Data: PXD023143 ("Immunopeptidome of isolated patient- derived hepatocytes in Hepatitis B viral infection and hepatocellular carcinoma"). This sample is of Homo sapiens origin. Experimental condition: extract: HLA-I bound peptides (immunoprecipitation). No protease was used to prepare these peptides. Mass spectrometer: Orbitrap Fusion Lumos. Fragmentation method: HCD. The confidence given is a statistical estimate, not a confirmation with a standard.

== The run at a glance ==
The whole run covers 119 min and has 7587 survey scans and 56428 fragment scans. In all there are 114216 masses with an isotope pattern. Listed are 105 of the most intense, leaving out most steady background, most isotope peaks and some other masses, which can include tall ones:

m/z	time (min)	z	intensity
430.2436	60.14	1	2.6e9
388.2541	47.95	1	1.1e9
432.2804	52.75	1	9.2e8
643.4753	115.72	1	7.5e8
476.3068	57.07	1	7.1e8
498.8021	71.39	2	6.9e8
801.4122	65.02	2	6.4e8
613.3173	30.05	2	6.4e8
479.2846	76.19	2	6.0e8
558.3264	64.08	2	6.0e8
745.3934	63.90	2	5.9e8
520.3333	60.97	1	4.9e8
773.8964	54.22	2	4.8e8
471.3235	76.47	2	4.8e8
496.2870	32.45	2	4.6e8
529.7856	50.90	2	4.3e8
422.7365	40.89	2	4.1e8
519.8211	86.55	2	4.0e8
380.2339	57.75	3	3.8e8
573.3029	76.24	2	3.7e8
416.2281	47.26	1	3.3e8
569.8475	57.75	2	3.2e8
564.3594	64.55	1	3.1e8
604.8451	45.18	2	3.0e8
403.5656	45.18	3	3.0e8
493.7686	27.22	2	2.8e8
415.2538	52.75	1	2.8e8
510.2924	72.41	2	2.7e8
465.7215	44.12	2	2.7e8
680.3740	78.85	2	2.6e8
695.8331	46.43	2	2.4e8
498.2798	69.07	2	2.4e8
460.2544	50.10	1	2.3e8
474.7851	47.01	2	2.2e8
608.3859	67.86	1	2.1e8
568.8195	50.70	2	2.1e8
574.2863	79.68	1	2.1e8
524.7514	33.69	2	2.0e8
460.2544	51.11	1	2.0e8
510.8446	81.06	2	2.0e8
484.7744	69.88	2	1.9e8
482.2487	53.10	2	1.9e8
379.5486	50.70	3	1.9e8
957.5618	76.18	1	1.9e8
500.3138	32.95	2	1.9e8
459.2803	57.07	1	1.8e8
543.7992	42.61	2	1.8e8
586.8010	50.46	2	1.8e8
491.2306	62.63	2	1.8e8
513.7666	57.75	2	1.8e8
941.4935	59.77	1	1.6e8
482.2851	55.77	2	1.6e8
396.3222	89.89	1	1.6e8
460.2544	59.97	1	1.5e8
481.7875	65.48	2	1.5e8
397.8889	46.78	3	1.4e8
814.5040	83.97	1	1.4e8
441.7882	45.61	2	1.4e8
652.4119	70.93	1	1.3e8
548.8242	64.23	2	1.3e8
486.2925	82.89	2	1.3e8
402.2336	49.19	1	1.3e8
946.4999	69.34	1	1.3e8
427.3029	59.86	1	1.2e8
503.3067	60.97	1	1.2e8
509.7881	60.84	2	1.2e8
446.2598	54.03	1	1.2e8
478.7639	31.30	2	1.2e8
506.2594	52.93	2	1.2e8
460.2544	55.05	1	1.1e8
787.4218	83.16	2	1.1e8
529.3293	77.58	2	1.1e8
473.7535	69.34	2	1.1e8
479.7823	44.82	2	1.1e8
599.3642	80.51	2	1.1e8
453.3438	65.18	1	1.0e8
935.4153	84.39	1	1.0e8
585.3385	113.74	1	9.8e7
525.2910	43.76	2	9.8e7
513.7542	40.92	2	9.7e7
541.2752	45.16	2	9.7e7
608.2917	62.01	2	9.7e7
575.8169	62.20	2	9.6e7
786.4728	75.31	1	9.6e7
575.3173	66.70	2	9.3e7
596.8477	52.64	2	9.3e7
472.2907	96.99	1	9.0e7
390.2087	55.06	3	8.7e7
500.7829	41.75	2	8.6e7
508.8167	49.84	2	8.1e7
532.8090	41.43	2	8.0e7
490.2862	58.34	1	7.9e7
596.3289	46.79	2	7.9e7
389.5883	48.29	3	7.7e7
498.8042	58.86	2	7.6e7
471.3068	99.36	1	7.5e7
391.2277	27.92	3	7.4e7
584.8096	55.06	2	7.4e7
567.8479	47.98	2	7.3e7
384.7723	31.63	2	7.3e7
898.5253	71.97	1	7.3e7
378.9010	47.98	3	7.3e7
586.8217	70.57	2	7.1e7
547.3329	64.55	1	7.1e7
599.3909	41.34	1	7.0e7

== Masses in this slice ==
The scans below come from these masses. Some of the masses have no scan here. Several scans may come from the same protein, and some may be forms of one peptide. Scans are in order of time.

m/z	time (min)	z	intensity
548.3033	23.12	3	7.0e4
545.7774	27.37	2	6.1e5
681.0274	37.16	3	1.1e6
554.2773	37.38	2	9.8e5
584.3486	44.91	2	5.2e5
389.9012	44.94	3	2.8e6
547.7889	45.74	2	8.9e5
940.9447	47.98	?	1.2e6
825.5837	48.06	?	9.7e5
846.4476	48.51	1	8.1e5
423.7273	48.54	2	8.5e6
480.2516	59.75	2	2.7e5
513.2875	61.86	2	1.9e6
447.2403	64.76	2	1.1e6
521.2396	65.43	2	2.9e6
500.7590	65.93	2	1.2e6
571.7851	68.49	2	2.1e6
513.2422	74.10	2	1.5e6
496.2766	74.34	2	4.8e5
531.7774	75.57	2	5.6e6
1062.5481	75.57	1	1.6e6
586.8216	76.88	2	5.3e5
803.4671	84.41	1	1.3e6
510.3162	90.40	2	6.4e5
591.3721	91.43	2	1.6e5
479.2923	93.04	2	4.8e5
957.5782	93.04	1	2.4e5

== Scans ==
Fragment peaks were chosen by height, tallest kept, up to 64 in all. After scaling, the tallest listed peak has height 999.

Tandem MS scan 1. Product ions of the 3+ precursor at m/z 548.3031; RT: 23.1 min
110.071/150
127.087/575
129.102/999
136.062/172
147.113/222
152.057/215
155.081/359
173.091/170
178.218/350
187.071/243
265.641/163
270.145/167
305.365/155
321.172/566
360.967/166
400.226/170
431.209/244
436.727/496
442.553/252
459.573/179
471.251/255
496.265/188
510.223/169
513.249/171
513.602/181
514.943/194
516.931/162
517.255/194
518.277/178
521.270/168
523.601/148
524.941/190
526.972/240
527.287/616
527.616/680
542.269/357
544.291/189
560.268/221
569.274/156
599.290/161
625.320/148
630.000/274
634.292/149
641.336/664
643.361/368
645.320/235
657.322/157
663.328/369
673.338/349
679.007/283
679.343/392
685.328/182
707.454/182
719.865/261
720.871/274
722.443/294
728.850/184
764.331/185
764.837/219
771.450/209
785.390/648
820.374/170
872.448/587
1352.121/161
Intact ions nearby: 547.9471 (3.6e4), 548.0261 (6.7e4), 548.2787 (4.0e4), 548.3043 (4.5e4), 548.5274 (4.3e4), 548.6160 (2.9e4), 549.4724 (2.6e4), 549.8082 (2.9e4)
First choice: KTYHLKDPQKNATV, probability 0.55 or something else, probability 0.45
Source protein: Disintegrin and metalloproteinase domain-containing protein 7 (ADAM7, Q9H2U9), if the peptide is right
Marked peaks:
110.071: imm(H)
265.641: b4++
436.727: y8++
513.249: b4-NH3
643.361: b5
771.450: b6
872.448: y8

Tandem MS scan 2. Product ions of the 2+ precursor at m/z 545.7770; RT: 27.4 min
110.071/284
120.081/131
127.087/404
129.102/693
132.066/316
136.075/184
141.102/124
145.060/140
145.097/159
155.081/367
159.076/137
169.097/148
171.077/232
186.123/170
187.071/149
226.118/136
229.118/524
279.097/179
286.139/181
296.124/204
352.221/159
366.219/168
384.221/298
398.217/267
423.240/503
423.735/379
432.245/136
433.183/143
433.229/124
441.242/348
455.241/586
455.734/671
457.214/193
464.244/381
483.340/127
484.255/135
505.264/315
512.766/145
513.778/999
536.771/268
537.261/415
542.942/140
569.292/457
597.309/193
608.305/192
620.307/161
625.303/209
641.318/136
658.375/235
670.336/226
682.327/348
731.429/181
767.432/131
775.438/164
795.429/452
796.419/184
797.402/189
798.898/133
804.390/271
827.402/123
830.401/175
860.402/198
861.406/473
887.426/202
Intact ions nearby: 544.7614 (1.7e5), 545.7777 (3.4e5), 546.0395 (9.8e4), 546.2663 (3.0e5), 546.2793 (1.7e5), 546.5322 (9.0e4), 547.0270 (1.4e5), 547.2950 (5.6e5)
First choice: IQRIM(ox)HNY, probability 0.90
Source protein: Phosphatidylinositol 3-kinase regulatory subunit alpha (PIK3R1, P27986)
Marked peaks:
110.071: imm(H)
136.075: imm(Y)
279.097: y2-NH3
296.124: y2
398.217: b6++
433.183: y3
455.241: b7++
513.778: precursor-CH4SO++
536.771: precursor-H2O++
537.261: precursor-NH3++
658.375: b5
731.429: b6-CH4SO
767.432: a6
795.429: b6

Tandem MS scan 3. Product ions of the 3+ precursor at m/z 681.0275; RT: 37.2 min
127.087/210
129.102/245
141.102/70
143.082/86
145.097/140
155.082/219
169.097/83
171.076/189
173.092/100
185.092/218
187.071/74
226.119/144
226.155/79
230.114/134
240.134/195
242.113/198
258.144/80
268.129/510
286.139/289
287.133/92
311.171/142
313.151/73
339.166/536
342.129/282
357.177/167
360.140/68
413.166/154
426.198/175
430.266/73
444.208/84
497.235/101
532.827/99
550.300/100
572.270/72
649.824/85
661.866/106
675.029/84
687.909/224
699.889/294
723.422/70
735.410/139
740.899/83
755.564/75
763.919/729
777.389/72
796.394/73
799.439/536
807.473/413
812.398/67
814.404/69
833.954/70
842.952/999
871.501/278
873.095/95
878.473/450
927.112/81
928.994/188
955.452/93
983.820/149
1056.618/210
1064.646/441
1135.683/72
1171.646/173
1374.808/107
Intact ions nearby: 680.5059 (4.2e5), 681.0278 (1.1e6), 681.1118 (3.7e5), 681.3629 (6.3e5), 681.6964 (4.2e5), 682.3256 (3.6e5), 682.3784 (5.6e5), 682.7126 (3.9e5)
First choice: (ac)-AATASAGAGGIDGKPRTSPKSV, probability 0.99
Source protein: Mitochondrial 2-oxoglutarate/malate carrier protein (SLC25A11, Q02978)
Marked peaks:
145.097: int(AT-CO)
155.082: int(AT-H2O)
173.092: int(AT)
185.092: b2
226.155: int(KP)
230.114: int(ASA)
258.144: a3
268.129: b3-H2O
286.139: b3
287.133: int(ASAG)
339.166: b4-H2O
357.177: b4
426.198: b5-H2O
430.266: y4
444.208: b5
497.235: b6-H2O
572.270: b7
675.029: precursor-H2O+++
699.889: y14++
735.410: y15++
763.919: y16++
799.439: y17++
833.954: y18-H2O++
842.952: y18++
871.501: y8
878.473: y19++
928.994: y20++
1056.618: y10
1171.646: y11

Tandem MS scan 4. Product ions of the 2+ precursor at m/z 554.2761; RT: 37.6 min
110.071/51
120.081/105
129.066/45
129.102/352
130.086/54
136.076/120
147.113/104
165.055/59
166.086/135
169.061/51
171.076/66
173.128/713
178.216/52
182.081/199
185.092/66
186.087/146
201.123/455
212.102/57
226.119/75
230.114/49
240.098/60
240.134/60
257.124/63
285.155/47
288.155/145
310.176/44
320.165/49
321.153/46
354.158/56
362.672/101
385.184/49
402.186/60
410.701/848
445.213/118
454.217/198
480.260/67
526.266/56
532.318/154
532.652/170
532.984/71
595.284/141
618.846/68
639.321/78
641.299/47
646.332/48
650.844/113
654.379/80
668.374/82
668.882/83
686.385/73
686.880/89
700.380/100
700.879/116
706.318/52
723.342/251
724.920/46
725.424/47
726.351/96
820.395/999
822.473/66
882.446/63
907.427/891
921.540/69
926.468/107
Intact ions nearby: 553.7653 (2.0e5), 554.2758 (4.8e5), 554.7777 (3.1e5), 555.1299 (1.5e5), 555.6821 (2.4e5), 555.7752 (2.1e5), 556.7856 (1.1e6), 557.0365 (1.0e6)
First choice: SLSPQDRAAY, probability 0.99
Source protein: Nucleolar transcription factor 1 (UBTF, P17480)
Marked peaks:
136.076: imm(Y)
173.128: a2
182.081: y1
185.092: int(SP)
201.123: b2
226.119: int(PQ)
288.155: b3
402.186: y7-NH3++
410.701: y7++
445.213: y8-H2O++
454.217: y8++
480.260: y4
595.284: y5
639.321: int(PQDRAA)
706.318: y6-NH3
723.342: y6
820.395: y7
907.427: y8
926.468: b9

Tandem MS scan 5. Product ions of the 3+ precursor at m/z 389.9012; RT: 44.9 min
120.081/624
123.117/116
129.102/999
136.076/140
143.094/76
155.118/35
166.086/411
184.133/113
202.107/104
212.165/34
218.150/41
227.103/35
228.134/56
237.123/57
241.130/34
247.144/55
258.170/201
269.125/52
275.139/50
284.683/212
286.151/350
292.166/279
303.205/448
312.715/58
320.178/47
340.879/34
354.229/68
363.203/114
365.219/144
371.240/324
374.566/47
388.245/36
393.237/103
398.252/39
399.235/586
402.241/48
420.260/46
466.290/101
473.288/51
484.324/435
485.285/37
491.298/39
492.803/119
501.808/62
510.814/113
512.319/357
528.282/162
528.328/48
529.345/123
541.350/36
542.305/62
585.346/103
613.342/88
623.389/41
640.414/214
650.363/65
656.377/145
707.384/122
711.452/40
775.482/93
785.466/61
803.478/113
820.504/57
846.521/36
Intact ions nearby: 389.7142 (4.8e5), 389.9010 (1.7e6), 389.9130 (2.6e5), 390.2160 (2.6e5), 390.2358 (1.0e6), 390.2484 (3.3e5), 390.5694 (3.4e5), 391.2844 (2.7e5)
First choice: RELLKYKAF, probability 0.99
Source protein: Phospholipase D1 (PLD1, Q13393)
Marked peaks:
120.081: imm(F)
136.076: imm(Y)
166.086: y1
237.123: y2
269.125: b2-NH3
286.151: b2
292.166: int(KY)
320.178: y5-NH3++
363.203: int(YKA)
365.219: y3
371.240: a3
393.237: b6-H2O++
399.235: b3
402.241: b6++
420.260: int(KYK)
466.290: b7++
484.324: a4
491.298: int(KYKA)
492.803: b8-H2O++
501.808: b8++
512.319: b4
528.282: y4
623.389: b5-NH3
640.414: b5
656.377: y5
775.482: a6
785.466: b6-H2O
803.478: b6

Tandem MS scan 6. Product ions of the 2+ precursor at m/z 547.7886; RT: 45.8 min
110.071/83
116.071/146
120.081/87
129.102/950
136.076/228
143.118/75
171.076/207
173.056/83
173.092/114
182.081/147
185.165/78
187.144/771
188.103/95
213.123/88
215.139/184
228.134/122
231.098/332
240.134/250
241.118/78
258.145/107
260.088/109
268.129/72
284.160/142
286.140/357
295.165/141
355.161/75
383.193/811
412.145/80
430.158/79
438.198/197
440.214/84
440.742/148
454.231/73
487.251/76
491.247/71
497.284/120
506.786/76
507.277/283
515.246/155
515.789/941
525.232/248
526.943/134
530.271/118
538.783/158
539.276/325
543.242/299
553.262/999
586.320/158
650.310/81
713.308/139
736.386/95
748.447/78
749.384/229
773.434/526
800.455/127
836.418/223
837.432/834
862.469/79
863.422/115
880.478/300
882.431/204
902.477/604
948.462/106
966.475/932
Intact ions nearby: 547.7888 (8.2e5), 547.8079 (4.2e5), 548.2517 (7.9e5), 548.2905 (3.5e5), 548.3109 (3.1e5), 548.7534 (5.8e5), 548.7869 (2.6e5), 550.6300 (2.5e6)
First choice: KETMRIM(ox)GL, probability 0.80 or KETM(ox)RIMGL, probability 0.10
The doubt is over which residue is modified.
Source protein: Phospholipid-transporting ATPase ABCA1 (ABCA1, O95477)
Marked peaks for the first candidate:
240.134: b2-H2O
241.118: b2-NH3
258.145: b2
515.789: precursor-CH4SO++
538.783: precursor-H2O++
539.276: precursor-NH3++
736.386: y6
773.434: y7-CH4SO
837.432: y7
902.477: y8-CH4SO
948.462: y8-H2O
966.475: y8

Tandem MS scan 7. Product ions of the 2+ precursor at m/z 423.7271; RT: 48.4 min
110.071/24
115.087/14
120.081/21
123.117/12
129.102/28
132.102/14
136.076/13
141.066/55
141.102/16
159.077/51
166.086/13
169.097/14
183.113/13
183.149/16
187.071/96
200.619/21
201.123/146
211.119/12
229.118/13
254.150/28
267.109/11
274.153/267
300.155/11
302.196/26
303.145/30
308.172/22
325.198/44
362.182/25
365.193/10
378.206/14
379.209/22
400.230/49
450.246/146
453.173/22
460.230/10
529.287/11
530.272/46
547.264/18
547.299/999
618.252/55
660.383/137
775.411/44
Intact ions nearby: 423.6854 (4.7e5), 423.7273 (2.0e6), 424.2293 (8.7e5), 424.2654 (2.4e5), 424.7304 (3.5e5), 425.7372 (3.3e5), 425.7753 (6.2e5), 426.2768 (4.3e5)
First choice: ADLPARGF, probability 0.99
Source protein: Signal peptide peptidase-like 2B (SPPL2B, Q8TCT7)
Marked peaks:
120.081: imm(F)
141.102: int(PA-CO)
159.077: a2
166.086: y1
169.097: int(PA)
187.071: b2
201.123: int(DL-CO)
229.118: int(DL)
274.153: y5++
300.155: b3
325.198: int(PAR)
362.182: y3-NH3
379.209: y3
450.246: y4
530.272: y5-NH3
547.299: y5
660.383: y6
775.411: y7

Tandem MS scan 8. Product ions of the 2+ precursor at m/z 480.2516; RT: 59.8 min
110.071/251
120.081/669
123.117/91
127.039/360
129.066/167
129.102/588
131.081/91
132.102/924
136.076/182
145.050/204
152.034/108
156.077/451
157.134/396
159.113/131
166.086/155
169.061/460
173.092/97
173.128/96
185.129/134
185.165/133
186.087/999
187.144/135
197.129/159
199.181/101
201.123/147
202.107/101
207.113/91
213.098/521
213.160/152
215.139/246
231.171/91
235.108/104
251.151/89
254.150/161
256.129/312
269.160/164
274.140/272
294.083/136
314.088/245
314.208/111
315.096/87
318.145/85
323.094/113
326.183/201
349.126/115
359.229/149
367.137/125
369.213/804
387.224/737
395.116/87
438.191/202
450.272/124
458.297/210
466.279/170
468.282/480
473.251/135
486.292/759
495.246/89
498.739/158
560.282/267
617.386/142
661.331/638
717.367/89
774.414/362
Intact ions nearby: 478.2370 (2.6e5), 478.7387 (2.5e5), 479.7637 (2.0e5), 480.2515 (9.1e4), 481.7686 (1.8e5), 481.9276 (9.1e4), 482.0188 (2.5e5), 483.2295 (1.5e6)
First choice: GQITSFLGH, probability 0.99
Source protein: Phospholipid-transporting ATPase ABCA1 (ABCA1, O95477)
Marked peaks:
110.071: imm(H)
120.081: imm(F)
156.077: y1
169.061: b2-NH3
186.087: b2
213.098: y2
326.183: y3
473.251: y4
560.282: y5
661.331: y6
774.414: y7

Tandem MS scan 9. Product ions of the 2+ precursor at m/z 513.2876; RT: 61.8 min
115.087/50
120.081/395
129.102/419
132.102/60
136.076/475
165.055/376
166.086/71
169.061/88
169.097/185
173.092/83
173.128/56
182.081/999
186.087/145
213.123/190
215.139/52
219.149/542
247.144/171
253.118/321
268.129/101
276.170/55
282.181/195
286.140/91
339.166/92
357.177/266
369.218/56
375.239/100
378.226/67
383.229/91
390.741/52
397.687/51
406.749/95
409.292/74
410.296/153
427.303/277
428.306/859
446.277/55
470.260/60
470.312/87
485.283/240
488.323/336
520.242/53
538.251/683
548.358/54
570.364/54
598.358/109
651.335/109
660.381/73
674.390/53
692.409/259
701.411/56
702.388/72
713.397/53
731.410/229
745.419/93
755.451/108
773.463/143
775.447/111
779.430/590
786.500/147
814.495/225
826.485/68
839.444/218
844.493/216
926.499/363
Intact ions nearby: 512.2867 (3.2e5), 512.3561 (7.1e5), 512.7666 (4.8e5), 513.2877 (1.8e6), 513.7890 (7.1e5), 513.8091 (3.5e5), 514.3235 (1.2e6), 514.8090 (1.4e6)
First choice: VFKIPSTAY, probability 0.99
Source protein: Phospholipid-transporting ATPase ABCA1 (ABCA1, O95477)
Marked peaks:
120.081: imm(F)
136.076: imm(Y)
173.092: int(TA)
182.081: y1
219.149: a2
247.144: b2
253.118: y2
268.129: int(PST-H2O)
276.170: int(FK)
286.140: int(PST)
357.177: int(PSTA)
375.239: b3
378.226: b7-H2O++
470.312: b4-H2O
488.323: b4
520.242: y5-H2O
538.251: y5
651.335: y6
755.451: b7-H2O
773.463: b7
779.430: y7
826.485: b8-H2O
844.493: b8
926.499: y8

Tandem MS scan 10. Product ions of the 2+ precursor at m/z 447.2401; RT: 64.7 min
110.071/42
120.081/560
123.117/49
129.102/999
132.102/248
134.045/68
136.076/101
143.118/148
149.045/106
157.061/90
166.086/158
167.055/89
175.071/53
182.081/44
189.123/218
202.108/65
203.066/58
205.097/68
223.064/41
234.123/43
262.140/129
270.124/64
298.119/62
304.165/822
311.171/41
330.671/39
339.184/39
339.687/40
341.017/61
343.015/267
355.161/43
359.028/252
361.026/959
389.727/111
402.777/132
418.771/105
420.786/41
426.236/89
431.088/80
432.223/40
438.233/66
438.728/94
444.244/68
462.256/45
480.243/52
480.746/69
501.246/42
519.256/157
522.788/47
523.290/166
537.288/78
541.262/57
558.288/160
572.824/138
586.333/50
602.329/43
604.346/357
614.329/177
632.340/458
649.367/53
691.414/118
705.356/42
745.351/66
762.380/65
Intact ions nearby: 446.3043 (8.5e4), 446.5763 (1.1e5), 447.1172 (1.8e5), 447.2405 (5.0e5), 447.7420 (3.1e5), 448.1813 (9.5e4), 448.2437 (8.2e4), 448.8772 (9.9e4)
First choice: SDKLNFGL, probability 0.99
Source protein: Sortilin-related receptor (SORL1, Q92673)
Marked peaks:
120.081: imm(F)
132.102: y1
175.071: a2
189.123: y2
203.066: b2
426.236: b4-H2O
432.223: y4-H2O
438.233: precursor-H2O++
438.728: precursor-NH3++
444.244: b4
541.262: b5-NH3
558.288: b5
691.414: y6
705.356: b6
745.351: b7-NH3
762.380: b7

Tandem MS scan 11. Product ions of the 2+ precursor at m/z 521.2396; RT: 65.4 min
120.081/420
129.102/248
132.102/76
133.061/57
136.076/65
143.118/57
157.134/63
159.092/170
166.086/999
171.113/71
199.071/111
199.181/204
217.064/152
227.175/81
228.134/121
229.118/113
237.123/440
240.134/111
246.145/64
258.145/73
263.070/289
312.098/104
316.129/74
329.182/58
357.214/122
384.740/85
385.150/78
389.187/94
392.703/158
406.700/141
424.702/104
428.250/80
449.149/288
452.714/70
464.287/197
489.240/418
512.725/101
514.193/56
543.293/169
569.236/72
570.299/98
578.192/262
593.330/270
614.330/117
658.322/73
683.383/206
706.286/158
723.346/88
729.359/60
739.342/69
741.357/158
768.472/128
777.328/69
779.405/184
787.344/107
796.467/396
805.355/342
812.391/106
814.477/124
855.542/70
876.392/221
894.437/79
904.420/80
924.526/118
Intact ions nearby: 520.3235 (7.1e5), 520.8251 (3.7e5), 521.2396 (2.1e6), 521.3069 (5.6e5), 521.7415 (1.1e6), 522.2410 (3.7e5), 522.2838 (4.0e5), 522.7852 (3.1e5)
First choice: M(ox)DWEKVAF, probability 0.99
Source protein: Nucleolar transcription factor 1 (UBTF, P17480)
Marked peaks:
120.081: imm(F)
143.118: int(VA-CO)
159.092: imm(W)
166.086: y1
171.113: int(VA)
199.071: b2-CH4SO
237.123: y2
240.134: int(EK-H2O)
258.145: int(EK)
263.070: b2
316.129: int(WE)
357.214: int(EKV)
385.150: b3-CH4SO
428.250: int(EKVA)
449.149: b3
464.287: y4
489.240: precursor-CH4SO++
512.725: precursor-NH3++
514.193: b4-CH4SO
543.293: int(WEKV)
578.192: b4
593.330: y5
706.286: b5
741.357: b6-CH4SO
779.405: y6
787.344: b6-H2O
805.355: b6
812.391: b7-CH4SO
876.392: b7
894.437: y7
Probably mixed in: ADNLRLIQV (2+), giving y2 246.145, b5 570.299, b6 683.383, b7 796.467, y7 855.542, b8 924.526

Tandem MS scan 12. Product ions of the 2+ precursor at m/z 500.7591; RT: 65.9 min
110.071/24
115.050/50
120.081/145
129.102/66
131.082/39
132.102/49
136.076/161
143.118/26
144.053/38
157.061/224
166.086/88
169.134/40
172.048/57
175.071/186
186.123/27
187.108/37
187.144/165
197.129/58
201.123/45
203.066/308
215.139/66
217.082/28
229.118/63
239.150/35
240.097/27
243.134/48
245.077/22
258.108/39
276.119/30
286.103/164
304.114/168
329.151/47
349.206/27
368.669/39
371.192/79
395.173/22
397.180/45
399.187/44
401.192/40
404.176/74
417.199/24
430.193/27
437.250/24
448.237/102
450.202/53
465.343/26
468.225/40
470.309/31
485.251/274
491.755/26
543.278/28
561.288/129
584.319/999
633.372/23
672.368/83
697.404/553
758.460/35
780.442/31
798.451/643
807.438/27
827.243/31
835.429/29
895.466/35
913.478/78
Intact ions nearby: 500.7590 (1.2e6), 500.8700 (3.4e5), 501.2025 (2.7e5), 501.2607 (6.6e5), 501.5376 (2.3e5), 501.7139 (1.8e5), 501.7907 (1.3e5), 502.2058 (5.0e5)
First choice: SDTLVRYF, probability 0.99
Source protein: Sortilin-related receptor (SORL1, Q92673)
Marked peaks:
120.081: imm(F)
136.076: imm(Y)
166.086: y1
175.071: a2
187.144: int(TL-CO)
197.129: int(TL-H2O)
203.066: b2
215.139: int(TL)
217.082: int(DT)
276.119: a3
286.103: b3-H2O
304.114: b3
329.151: y2
349.206: y5++
399.187: b4-H2O
417.199: b4
448.237: y7-H2O++
468.225: y3-NH3
470.309: int(TLVR)
485.251: y3
491.755: precursor-H2O++
584.319: y4
672.368: b6
697.404: y5
780.442: y6-H2O
798.451: y6
807.438: a7
835.429: b7
895.466: y7-H2O
913.478: y7

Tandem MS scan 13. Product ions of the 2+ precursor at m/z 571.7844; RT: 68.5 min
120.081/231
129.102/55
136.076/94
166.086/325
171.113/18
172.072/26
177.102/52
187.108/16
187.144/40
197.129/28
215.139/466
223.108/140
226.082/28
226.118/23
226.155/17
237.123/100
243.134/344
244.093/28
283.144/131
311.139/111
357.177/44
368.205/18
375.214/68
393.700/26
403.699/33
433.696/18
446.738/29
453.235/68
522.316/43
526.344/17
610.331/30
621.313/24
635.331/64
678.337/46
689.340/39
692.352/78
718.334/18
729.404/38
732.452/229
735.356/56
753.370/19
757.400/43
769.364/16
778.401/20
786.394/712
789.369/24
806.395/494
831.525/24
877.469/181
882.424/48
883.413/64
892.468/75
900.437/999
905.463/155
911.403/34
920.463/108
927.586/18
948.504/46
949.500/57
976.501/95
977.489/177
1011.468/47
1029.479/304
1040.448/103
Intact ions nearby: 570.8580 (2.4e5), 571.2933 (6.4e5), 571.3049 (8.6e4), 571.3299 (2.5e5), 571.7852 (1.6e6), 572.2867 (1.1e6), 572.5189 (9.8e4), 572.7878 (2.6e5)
First choice: LENPRFYGF, probability 0.99
Source protein: DNA mismatch repair protein Mlh3 (MLH3, Q9UHC1)
Marked peaks:
120.081: imm(F)
136.076: imm(Y)
166.086: y1
215.139: a2
223.108: y2
226.082: int(EN-H2O)
243.134: b2
244.093: int(EN)
283.144: int(FY-CO)
311.139: int(FY)
357.177: b3
368.205: int(NPR)
393.700: y6++
610.331: b5
621.313: int(PRFYG)
689.340: y5
729.404: a6
757.400: b6
769.364: y6-NH3
786.394: y6
883.413: y7-NH3
892.468: a7
900.437: y7
920.463: b7
977.489: b8
1011.468: y8-H2O
1029.479: y8

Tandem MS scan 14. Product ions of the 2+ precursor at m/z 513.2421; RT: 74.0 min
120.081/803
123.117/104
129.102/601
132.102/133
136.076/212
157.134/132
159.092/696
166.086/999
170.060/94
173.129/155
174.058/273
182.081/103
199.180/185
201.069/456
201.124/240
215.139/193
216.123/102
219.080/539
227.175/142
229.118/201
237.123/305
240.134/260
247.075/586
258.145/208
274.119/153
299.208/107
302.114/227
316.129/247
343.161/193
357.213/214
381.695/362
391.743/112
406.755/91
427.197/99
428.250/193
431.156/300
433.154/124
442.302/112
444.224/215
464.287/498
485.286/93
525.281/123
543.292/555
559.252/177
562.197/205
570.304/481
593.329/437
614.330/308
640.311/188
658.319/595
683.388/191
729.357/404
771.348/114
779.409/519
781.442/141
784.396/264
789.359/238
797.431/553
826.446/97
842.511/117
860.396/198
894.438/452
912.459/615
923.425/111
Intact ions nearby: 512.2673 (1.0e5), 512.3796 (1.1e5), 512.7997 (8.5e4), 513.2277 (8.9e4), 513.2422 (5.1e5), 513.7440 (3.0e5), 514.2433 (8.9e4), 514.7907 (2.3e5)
Relative to scan 11, the neutral mass is about 15.99 Da lighter. Shared peaks include that scan's y1, y2, y4, y5, y6 and y7. Shifted by that mass: scan 11's b2 to 247.075, b3 to 433.154, b4 to 562.197, b6 to 789.359, b7 to 860.396.
First choice: MDWEKVAF, probability 0.99
Source protein: Nucleolar transcription factor 1 (UBTF, P17480)
Marked peaks:
120.081: imm(F)
159.092: imm(W)
166.086: y1
219.080: a2
237.123: y2
247.075: b2
299.208: int(KVA)
357.213: int(EKV)
381.695: y6-NH3++
428.250: int(EKVA)
431.156: int(DWE)
433.154: b3
444.224: int(WEK)
464.287: y4
543.292: int(WEKV)
559.252: int(DWEK)
562.197: b4
593.329: y5
771.348: b6-H2O
779.409: y6
789.359: b6
860.396: b7
894.438: y7

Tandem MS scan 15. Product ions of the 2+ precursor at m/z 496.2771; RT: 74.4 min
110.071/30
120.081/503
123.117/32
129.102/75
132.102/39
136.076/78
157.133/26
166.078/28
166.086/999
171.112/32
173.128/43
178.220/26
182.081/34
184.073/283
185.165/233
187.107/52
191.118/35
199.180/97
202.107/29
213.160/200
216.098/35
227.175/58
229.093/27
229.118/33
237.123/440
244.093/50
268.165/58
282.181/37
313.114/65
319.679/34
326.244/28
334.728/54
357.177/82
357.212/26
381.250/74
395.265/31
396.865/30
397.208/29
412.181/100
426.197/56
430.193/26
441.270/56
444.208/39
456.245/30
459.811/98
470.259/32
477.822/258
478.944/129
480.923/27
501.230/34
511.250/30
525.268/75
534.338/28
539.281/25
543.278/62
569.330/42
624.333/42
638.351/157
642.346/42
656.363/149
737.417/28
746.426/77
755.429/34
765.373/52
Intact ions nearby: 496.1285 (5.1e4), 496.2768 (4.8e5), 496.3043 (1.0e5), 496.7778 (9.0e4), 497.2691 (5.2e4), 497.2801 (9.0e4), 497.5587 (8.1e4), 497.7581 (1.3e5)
First choice: VIIDQSVAF, probability 0.99
Source protein: Phospholipase D1 (PLD1, Q13393)
Marked peaks:
120.081: imm(F)
166.086: y1
171.112: int(VA)
185.165: a2
187.107: int(SV)
199.180: int(II-CO)
213.160: b2
216.098: int(QS)
227.175: int(II)
229.118: int(ID)
237.123: y2
244.093: int(DQ)
326.244: b3
357.177: int(IDQ)
430.193: int(DQSV)
441.270: b4
444.208: int(IDQS)
470.259: int(IIDQ)
569.330: b5
638.351: b6-H2O
656.363: b6
737.417: b7-H2O
755.429: b7

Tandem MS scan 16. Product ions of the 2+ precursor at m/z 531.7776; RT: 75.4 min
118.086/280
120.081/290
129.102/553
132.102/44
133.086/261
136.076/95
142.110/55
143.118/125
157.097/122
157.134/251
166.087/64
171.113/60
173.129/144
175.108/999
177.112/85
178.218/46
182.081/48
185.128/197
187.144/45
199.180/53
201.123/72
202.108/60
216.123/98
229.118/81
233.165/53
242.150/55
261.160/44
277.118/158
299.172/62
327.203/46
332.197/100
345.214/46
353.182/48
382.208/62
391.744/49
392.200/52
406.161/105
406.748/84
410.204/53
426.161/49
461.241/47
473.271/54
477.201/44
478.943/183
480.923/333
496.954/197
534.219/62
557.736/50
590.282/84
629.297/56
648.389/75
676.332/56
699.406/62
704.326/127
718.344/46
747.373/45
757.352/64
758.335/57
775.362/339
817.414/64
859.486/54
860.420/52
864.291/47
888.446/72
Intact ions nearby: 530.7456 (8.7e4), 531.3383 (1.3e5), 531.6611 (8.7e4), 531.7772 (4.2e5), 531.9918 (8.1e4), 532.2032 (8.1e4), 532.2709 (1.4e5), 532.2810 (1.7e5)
First choice: ALFEEQGIGV, probability 0.99
Source protein: Phospholipid-transporting ATPase ABCA1 (ABCA1, O95477)
Marked peaks:
118.086: y1
120.081: imm(F)
157.097: y2-H2O
157.134: a2
175.108: y2
185.128: b2
299.172: int(QGI)
327.203: y4-H2O
332.197: b3
345.214: y4
406.161: int(FEE)
461.241: b4
473.271: y5
534.219: int(FEEQ)
590.282: b5
718.344: b6
757.352: b7-H2O
758.335: b7-NH3
775.362: b7
860.420: y8-H2O
888.446: b8

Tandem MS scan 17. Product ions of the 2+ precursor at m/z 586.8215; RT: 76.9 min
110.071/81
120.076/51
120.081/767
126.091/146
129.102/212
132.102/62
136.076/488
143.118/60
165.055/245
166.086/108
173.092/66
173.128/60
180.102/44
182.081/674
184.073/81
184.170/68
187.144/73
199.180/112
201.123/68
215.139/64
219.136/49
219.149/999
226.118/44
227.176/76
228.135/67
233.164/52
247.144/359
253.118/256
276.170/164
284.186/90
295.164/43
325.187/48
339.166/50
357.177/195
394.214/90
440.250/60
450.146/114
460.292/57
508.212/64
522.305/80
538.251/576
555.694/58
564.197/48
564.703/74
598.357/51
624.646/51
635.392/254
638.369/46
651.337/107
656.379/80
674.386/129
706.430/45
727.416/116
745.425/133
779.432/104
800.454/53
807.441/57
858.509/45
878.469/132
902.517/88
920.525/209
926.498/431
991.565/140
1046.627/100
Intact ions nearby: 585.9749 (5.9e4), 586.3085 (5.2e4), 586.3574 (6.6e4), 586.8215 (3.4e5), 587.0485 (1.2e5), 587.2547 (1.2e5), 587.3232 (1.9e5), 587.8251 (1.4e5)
Relative to scan 9, the neutral mass is about 147.07 Da heavier. Recurring here: scan 9's y1, y2, y5, y6, y7 and y8. Moved by the same mass: scan 9's b2 to 394.214 (b3 here), b3 to 522.305 (b4 here), b4 to 635.392 (b5 here), b7 to 920.525 (b8 here), b8 to 991.565 (b9 here).
First choice: FVFKIPSTAY, probability 0.99
Source protein: Phospholipid-transporting ATPase ABCA1 (ABCA1, O95477)
Marked peaks:
120.081: imm(F)
136.076: imm(Y)
173.092: int(TA)
182.081: y1
219.149: a2
247.144: b2
253.118: y2
276.170: int(FK)
357.177: int(PSTA)
394.214: b3
522.305: b4
538.251: y5
635.392: b5
651.337: y6
779.432: y7
902.517: b8-H2O
920.525: b8
926.498: y8
991.565: b9

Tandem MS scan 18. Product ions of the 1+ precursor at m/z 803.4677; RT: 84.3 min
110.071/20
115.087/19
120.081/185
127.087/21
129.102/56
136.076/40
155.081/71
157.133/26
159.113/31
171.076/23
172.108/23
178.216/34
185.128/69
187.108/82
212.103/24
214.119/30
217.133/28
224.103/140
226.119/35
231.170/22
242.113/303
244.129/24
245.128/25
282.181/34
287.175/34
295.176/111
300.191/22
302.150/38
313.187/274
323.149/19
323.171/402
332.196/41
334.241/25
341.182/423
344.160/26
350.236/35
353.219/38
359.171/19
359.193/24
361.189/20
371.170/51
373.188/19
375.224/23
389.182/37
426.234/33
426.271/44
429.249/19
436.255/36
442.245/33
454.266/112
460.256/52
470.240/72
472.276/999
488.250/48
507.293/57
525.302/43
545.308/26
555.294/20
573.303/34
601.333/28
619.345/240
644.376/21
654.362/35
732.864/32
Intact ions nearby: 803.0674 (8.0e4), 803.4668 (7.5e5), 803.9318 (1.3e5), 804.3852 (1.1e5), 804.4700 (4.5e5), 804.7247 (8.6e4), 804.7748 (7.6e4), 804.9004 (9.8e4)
First choice: LAFPGSVL, probability 0.99
Source protein: Phospholipid-transporting ATPase ABCA1 (ABCA1, O95477)
Marked peaks:
120.081: imm(F)
157.133: a2
185.128: b2
224.103: int(PGS-H2O)
226.119: int(GSV-H2O)
231.170: y2
242.113: int(PGS)
244.129: int(GSV)
300.191: y3-H2O
302.150: int(FPG)
332.196: b3
341.182: int(PGSV)
373.188: int(AFPG)
375.224: y4
389.182: int(FPGS)
429.249: b4
454.266: y5-H2O
472.276: y5
545.308: a6
555.294: b6-H2O
573.303: b6
601.333: y6-H2O
619.345: y6
654.362: b7-H2O

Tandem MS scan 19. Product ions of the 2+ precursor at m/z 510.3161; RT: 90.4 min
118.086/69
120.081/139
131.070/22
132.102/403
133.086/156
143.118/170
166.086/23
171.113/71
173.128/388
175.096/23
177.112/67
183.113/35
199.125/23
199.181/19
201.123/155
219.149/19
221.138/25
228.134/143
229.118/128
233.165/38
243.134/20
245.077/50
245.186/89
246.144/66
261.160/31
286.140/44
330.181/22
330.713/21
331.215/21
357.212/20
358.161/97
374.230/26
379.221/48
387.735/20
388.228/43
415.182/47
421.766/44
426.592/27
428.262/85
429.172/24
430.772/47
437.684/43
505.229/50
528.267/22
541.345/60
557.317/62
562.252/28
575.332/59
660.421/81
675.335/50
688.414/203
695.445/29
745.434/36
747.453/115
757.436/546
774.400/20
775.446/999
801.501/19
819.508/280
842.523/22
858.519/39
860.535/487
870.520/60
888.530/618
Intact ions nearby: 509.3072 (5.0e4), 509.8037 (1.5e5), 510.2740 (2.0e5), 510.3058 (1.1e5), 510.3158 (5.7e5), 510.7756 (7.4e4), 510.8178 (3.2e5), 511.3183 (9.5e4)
First choice: SLARIFSIL, probability 0.99
Source protein: Phospholipid-transporting ATPase ABCA1 (ABCA1, O95477)
Marked peaks:
120.081: imm(F)
132.102: y1
173.128: a2
183.113: b2-H2O
201.123: b2
233.165: int(IF-CO)
245.186: y2
261.160: int(IF)
379.221: b7-H2O++
388.228: b7++
428.262: b4
541.345: b5
660.421: a6
688.414: b6
747.453: a7
757.436: b7-H2O
775.446: b7
801.501: y7-H2O
819.508: y7
860.535: a8
870.520: b8-H2O
888.530: b8

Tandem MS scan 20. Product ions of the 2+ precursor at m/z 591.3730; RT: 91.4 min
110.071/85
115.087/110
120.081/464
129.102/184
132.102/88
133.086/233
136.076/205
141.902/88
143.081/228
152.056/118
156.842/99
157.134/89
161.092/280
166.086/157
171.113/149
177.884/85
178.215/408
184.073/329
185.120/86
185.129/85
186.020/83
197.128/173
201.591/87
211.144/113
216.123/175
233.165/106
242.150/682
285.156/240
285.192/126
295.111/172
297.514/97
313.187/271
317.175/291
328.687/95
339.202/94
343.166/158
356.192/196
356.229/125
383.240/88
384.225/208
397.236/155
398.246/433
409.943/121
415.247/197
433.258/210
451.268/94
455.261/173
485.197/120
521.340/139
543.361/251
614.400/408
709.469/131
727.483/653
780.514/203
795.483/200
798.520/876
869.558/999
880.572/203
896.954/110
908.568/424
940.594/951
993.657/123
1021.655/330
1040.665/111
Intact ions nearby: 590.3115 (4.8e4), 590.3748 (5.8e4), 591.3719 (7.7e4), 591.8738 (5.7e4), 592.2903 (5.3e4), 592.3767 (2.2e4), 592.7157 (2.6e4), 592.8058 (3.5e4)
First choice: AAVAAALARLLAA, probability 0.99
Source protein: Signal peptide peptidase-like 2B (SPPL2B, Q8TCT7)
Marked peaks:
115.087: a2
143.081: b2
157.134: int(AL-CO)
161.092: y2
171.113: int(AV)
185.129: int(AL)
242.150: b3
285.192: a4
313.187: b4
356.229: a5
384.225: b5
398.246: b9++
455.261: b6
543.361: y5
614.400: y6
727.483: y7
795.483: b9
798.520: y8
869.558: y9
880.572: a10
908.568: b10
940.594: y10
993.657: a11
1021.655: b11

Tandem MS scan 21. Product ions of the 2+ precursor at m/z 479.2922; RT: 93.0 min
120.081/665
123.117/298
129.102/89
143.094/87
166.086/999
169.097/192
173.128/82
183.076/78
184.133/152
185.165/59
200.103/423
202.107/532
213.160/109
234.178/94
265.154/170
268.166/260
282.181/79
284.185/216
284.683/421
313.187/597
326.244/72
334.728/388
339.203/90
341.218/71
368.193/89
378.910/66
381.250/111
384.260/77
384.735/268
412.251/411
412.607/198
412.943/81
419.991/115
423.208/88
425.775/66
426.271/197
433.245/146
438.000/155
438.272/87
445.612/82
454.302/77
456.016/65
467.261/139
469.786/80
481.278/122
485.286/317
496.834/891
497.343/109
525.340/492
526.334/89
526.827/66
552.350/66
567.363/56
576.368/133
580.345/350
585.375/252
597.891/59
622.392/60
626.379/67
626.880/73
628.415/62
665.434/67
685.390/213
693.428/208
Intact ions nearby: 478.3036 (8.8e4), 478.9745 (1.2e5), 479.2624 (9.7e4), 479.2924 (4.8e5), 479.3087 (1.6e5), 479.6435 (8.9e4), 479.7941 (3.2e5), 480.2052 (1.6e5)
First choice: AQIVLPAVF, probability 0.99
Source protein: Phospholipid-transporting ATPase ABCA1 (ABCA1, O95477)
Marked peaks:
120.081: imm(F)
166.086: y1
183.076: b2-NH3
200.103: b2
265.154: y2
268.166: int(PAV)
282.181: int(LPA)
313.187: b3
326.244: int(IVL)
341.218: int(QIV)
381.250: int(VLPA)
384.260: a4
412.251: b4
433.245: y4
454.302: int(QIVL)
497.343: a5
525.340: b5
622.392: b6
665.434: a7
693.428: b7

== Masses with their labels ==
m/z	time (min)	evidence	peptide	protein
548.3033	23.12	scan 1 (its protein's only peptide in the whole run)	KTYHLKDPQKNATV (uncertain)	ADAM7, if the peptide is right (rests on one peptide)
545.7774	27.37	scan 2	IQRIM(ox)HNY	PIK3R1
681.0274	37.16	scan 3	(ac)-AATASAGAGGIDGKPRTSPKSV	SLC25A11
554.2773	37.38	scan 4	SLSPQDRAAY	UBTF
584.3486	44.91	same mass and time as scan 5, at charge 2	RELLKYKAF	PLD1
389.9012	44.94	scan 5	RELLKYKAF	PLD1
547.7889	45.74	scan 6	KETMRIM(ox)GL (site uncertain)	ABCA1
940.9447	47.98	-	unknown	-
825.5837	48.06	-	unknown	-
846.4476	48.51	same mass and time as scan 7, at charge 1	ADLPARGF	SPPL2B
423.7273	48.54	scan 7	ADLPARGF	SPPL2B
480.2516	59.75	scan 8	GQITSFLGH	ABCA1
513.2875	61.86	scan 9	VFKIPSTAY	ABCA1
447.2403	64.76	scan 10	SDKLNFGL	SORL1
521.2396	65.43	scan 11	M(ox)DWEKVAF	UBTF
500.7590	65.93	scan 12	SDTLVRYF	SORL1
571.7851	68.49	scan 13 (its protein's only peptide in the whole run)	LENPRFYGF	MLH3 (rests on one peptide)
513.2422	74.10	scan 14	MDWEKVAF	UBTF
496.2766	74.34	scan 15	VIIDQSVAF	PLD1
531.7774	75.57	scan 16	ALFEEQGIGV	ABCA1
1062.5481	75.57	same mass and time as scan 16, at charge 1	ALFEEQGIGV	ABCA1
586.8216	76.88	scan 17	FVFKIPSTAY	ABCA1
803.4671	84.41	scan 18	LAFPGSVL	ABCA1
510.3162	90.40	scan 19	SLARIFSIL	ABCA1
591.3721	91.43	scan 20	AAVAAALARLLAA	SPPL2B
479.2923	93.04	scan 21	AQIVLPAVF	ABCA1
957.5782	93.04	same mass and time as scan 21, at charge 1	AQIVLPAVF	ABCA1

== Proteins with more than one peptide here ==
- Scans 4, 11 and 14: 2 peptides of Nucleolar transcription factor 1 (UBTF, P17480). These scans cover residues 53-60 and 636-645 of its 764 residues.
- Scans 5 and 15: 2 peptides of Phospholipase D1 (PLD1, Q13393). These scans cover residues 128-136 and 468-476 of its 1074 residues.
- Scans 6, 8, 9, 16, 17, 18, 19 and 21: 8 peptides of Phospholipid-transporting ATPase ABCA1 (ABCA1, O95477). These scans cover residues 668-676, 795-804, 926-934, 1349-1357, 1758-1767, 2161-2168 and 2186-2194 of its 2261 residues.
- Scans 7 and 20: 2 peptides of Signal peptide peptidase-like 2B (SPPL2B, Q8TCT7). These scans cover residues 3-15 and 79-86 of its 592 residues.
- Scans 10 and 12: 2 peptides of Sortilin-related receptor (SORL1, Q92673). These scans cover residues 149-156 and 399-406 of its 2214 residues.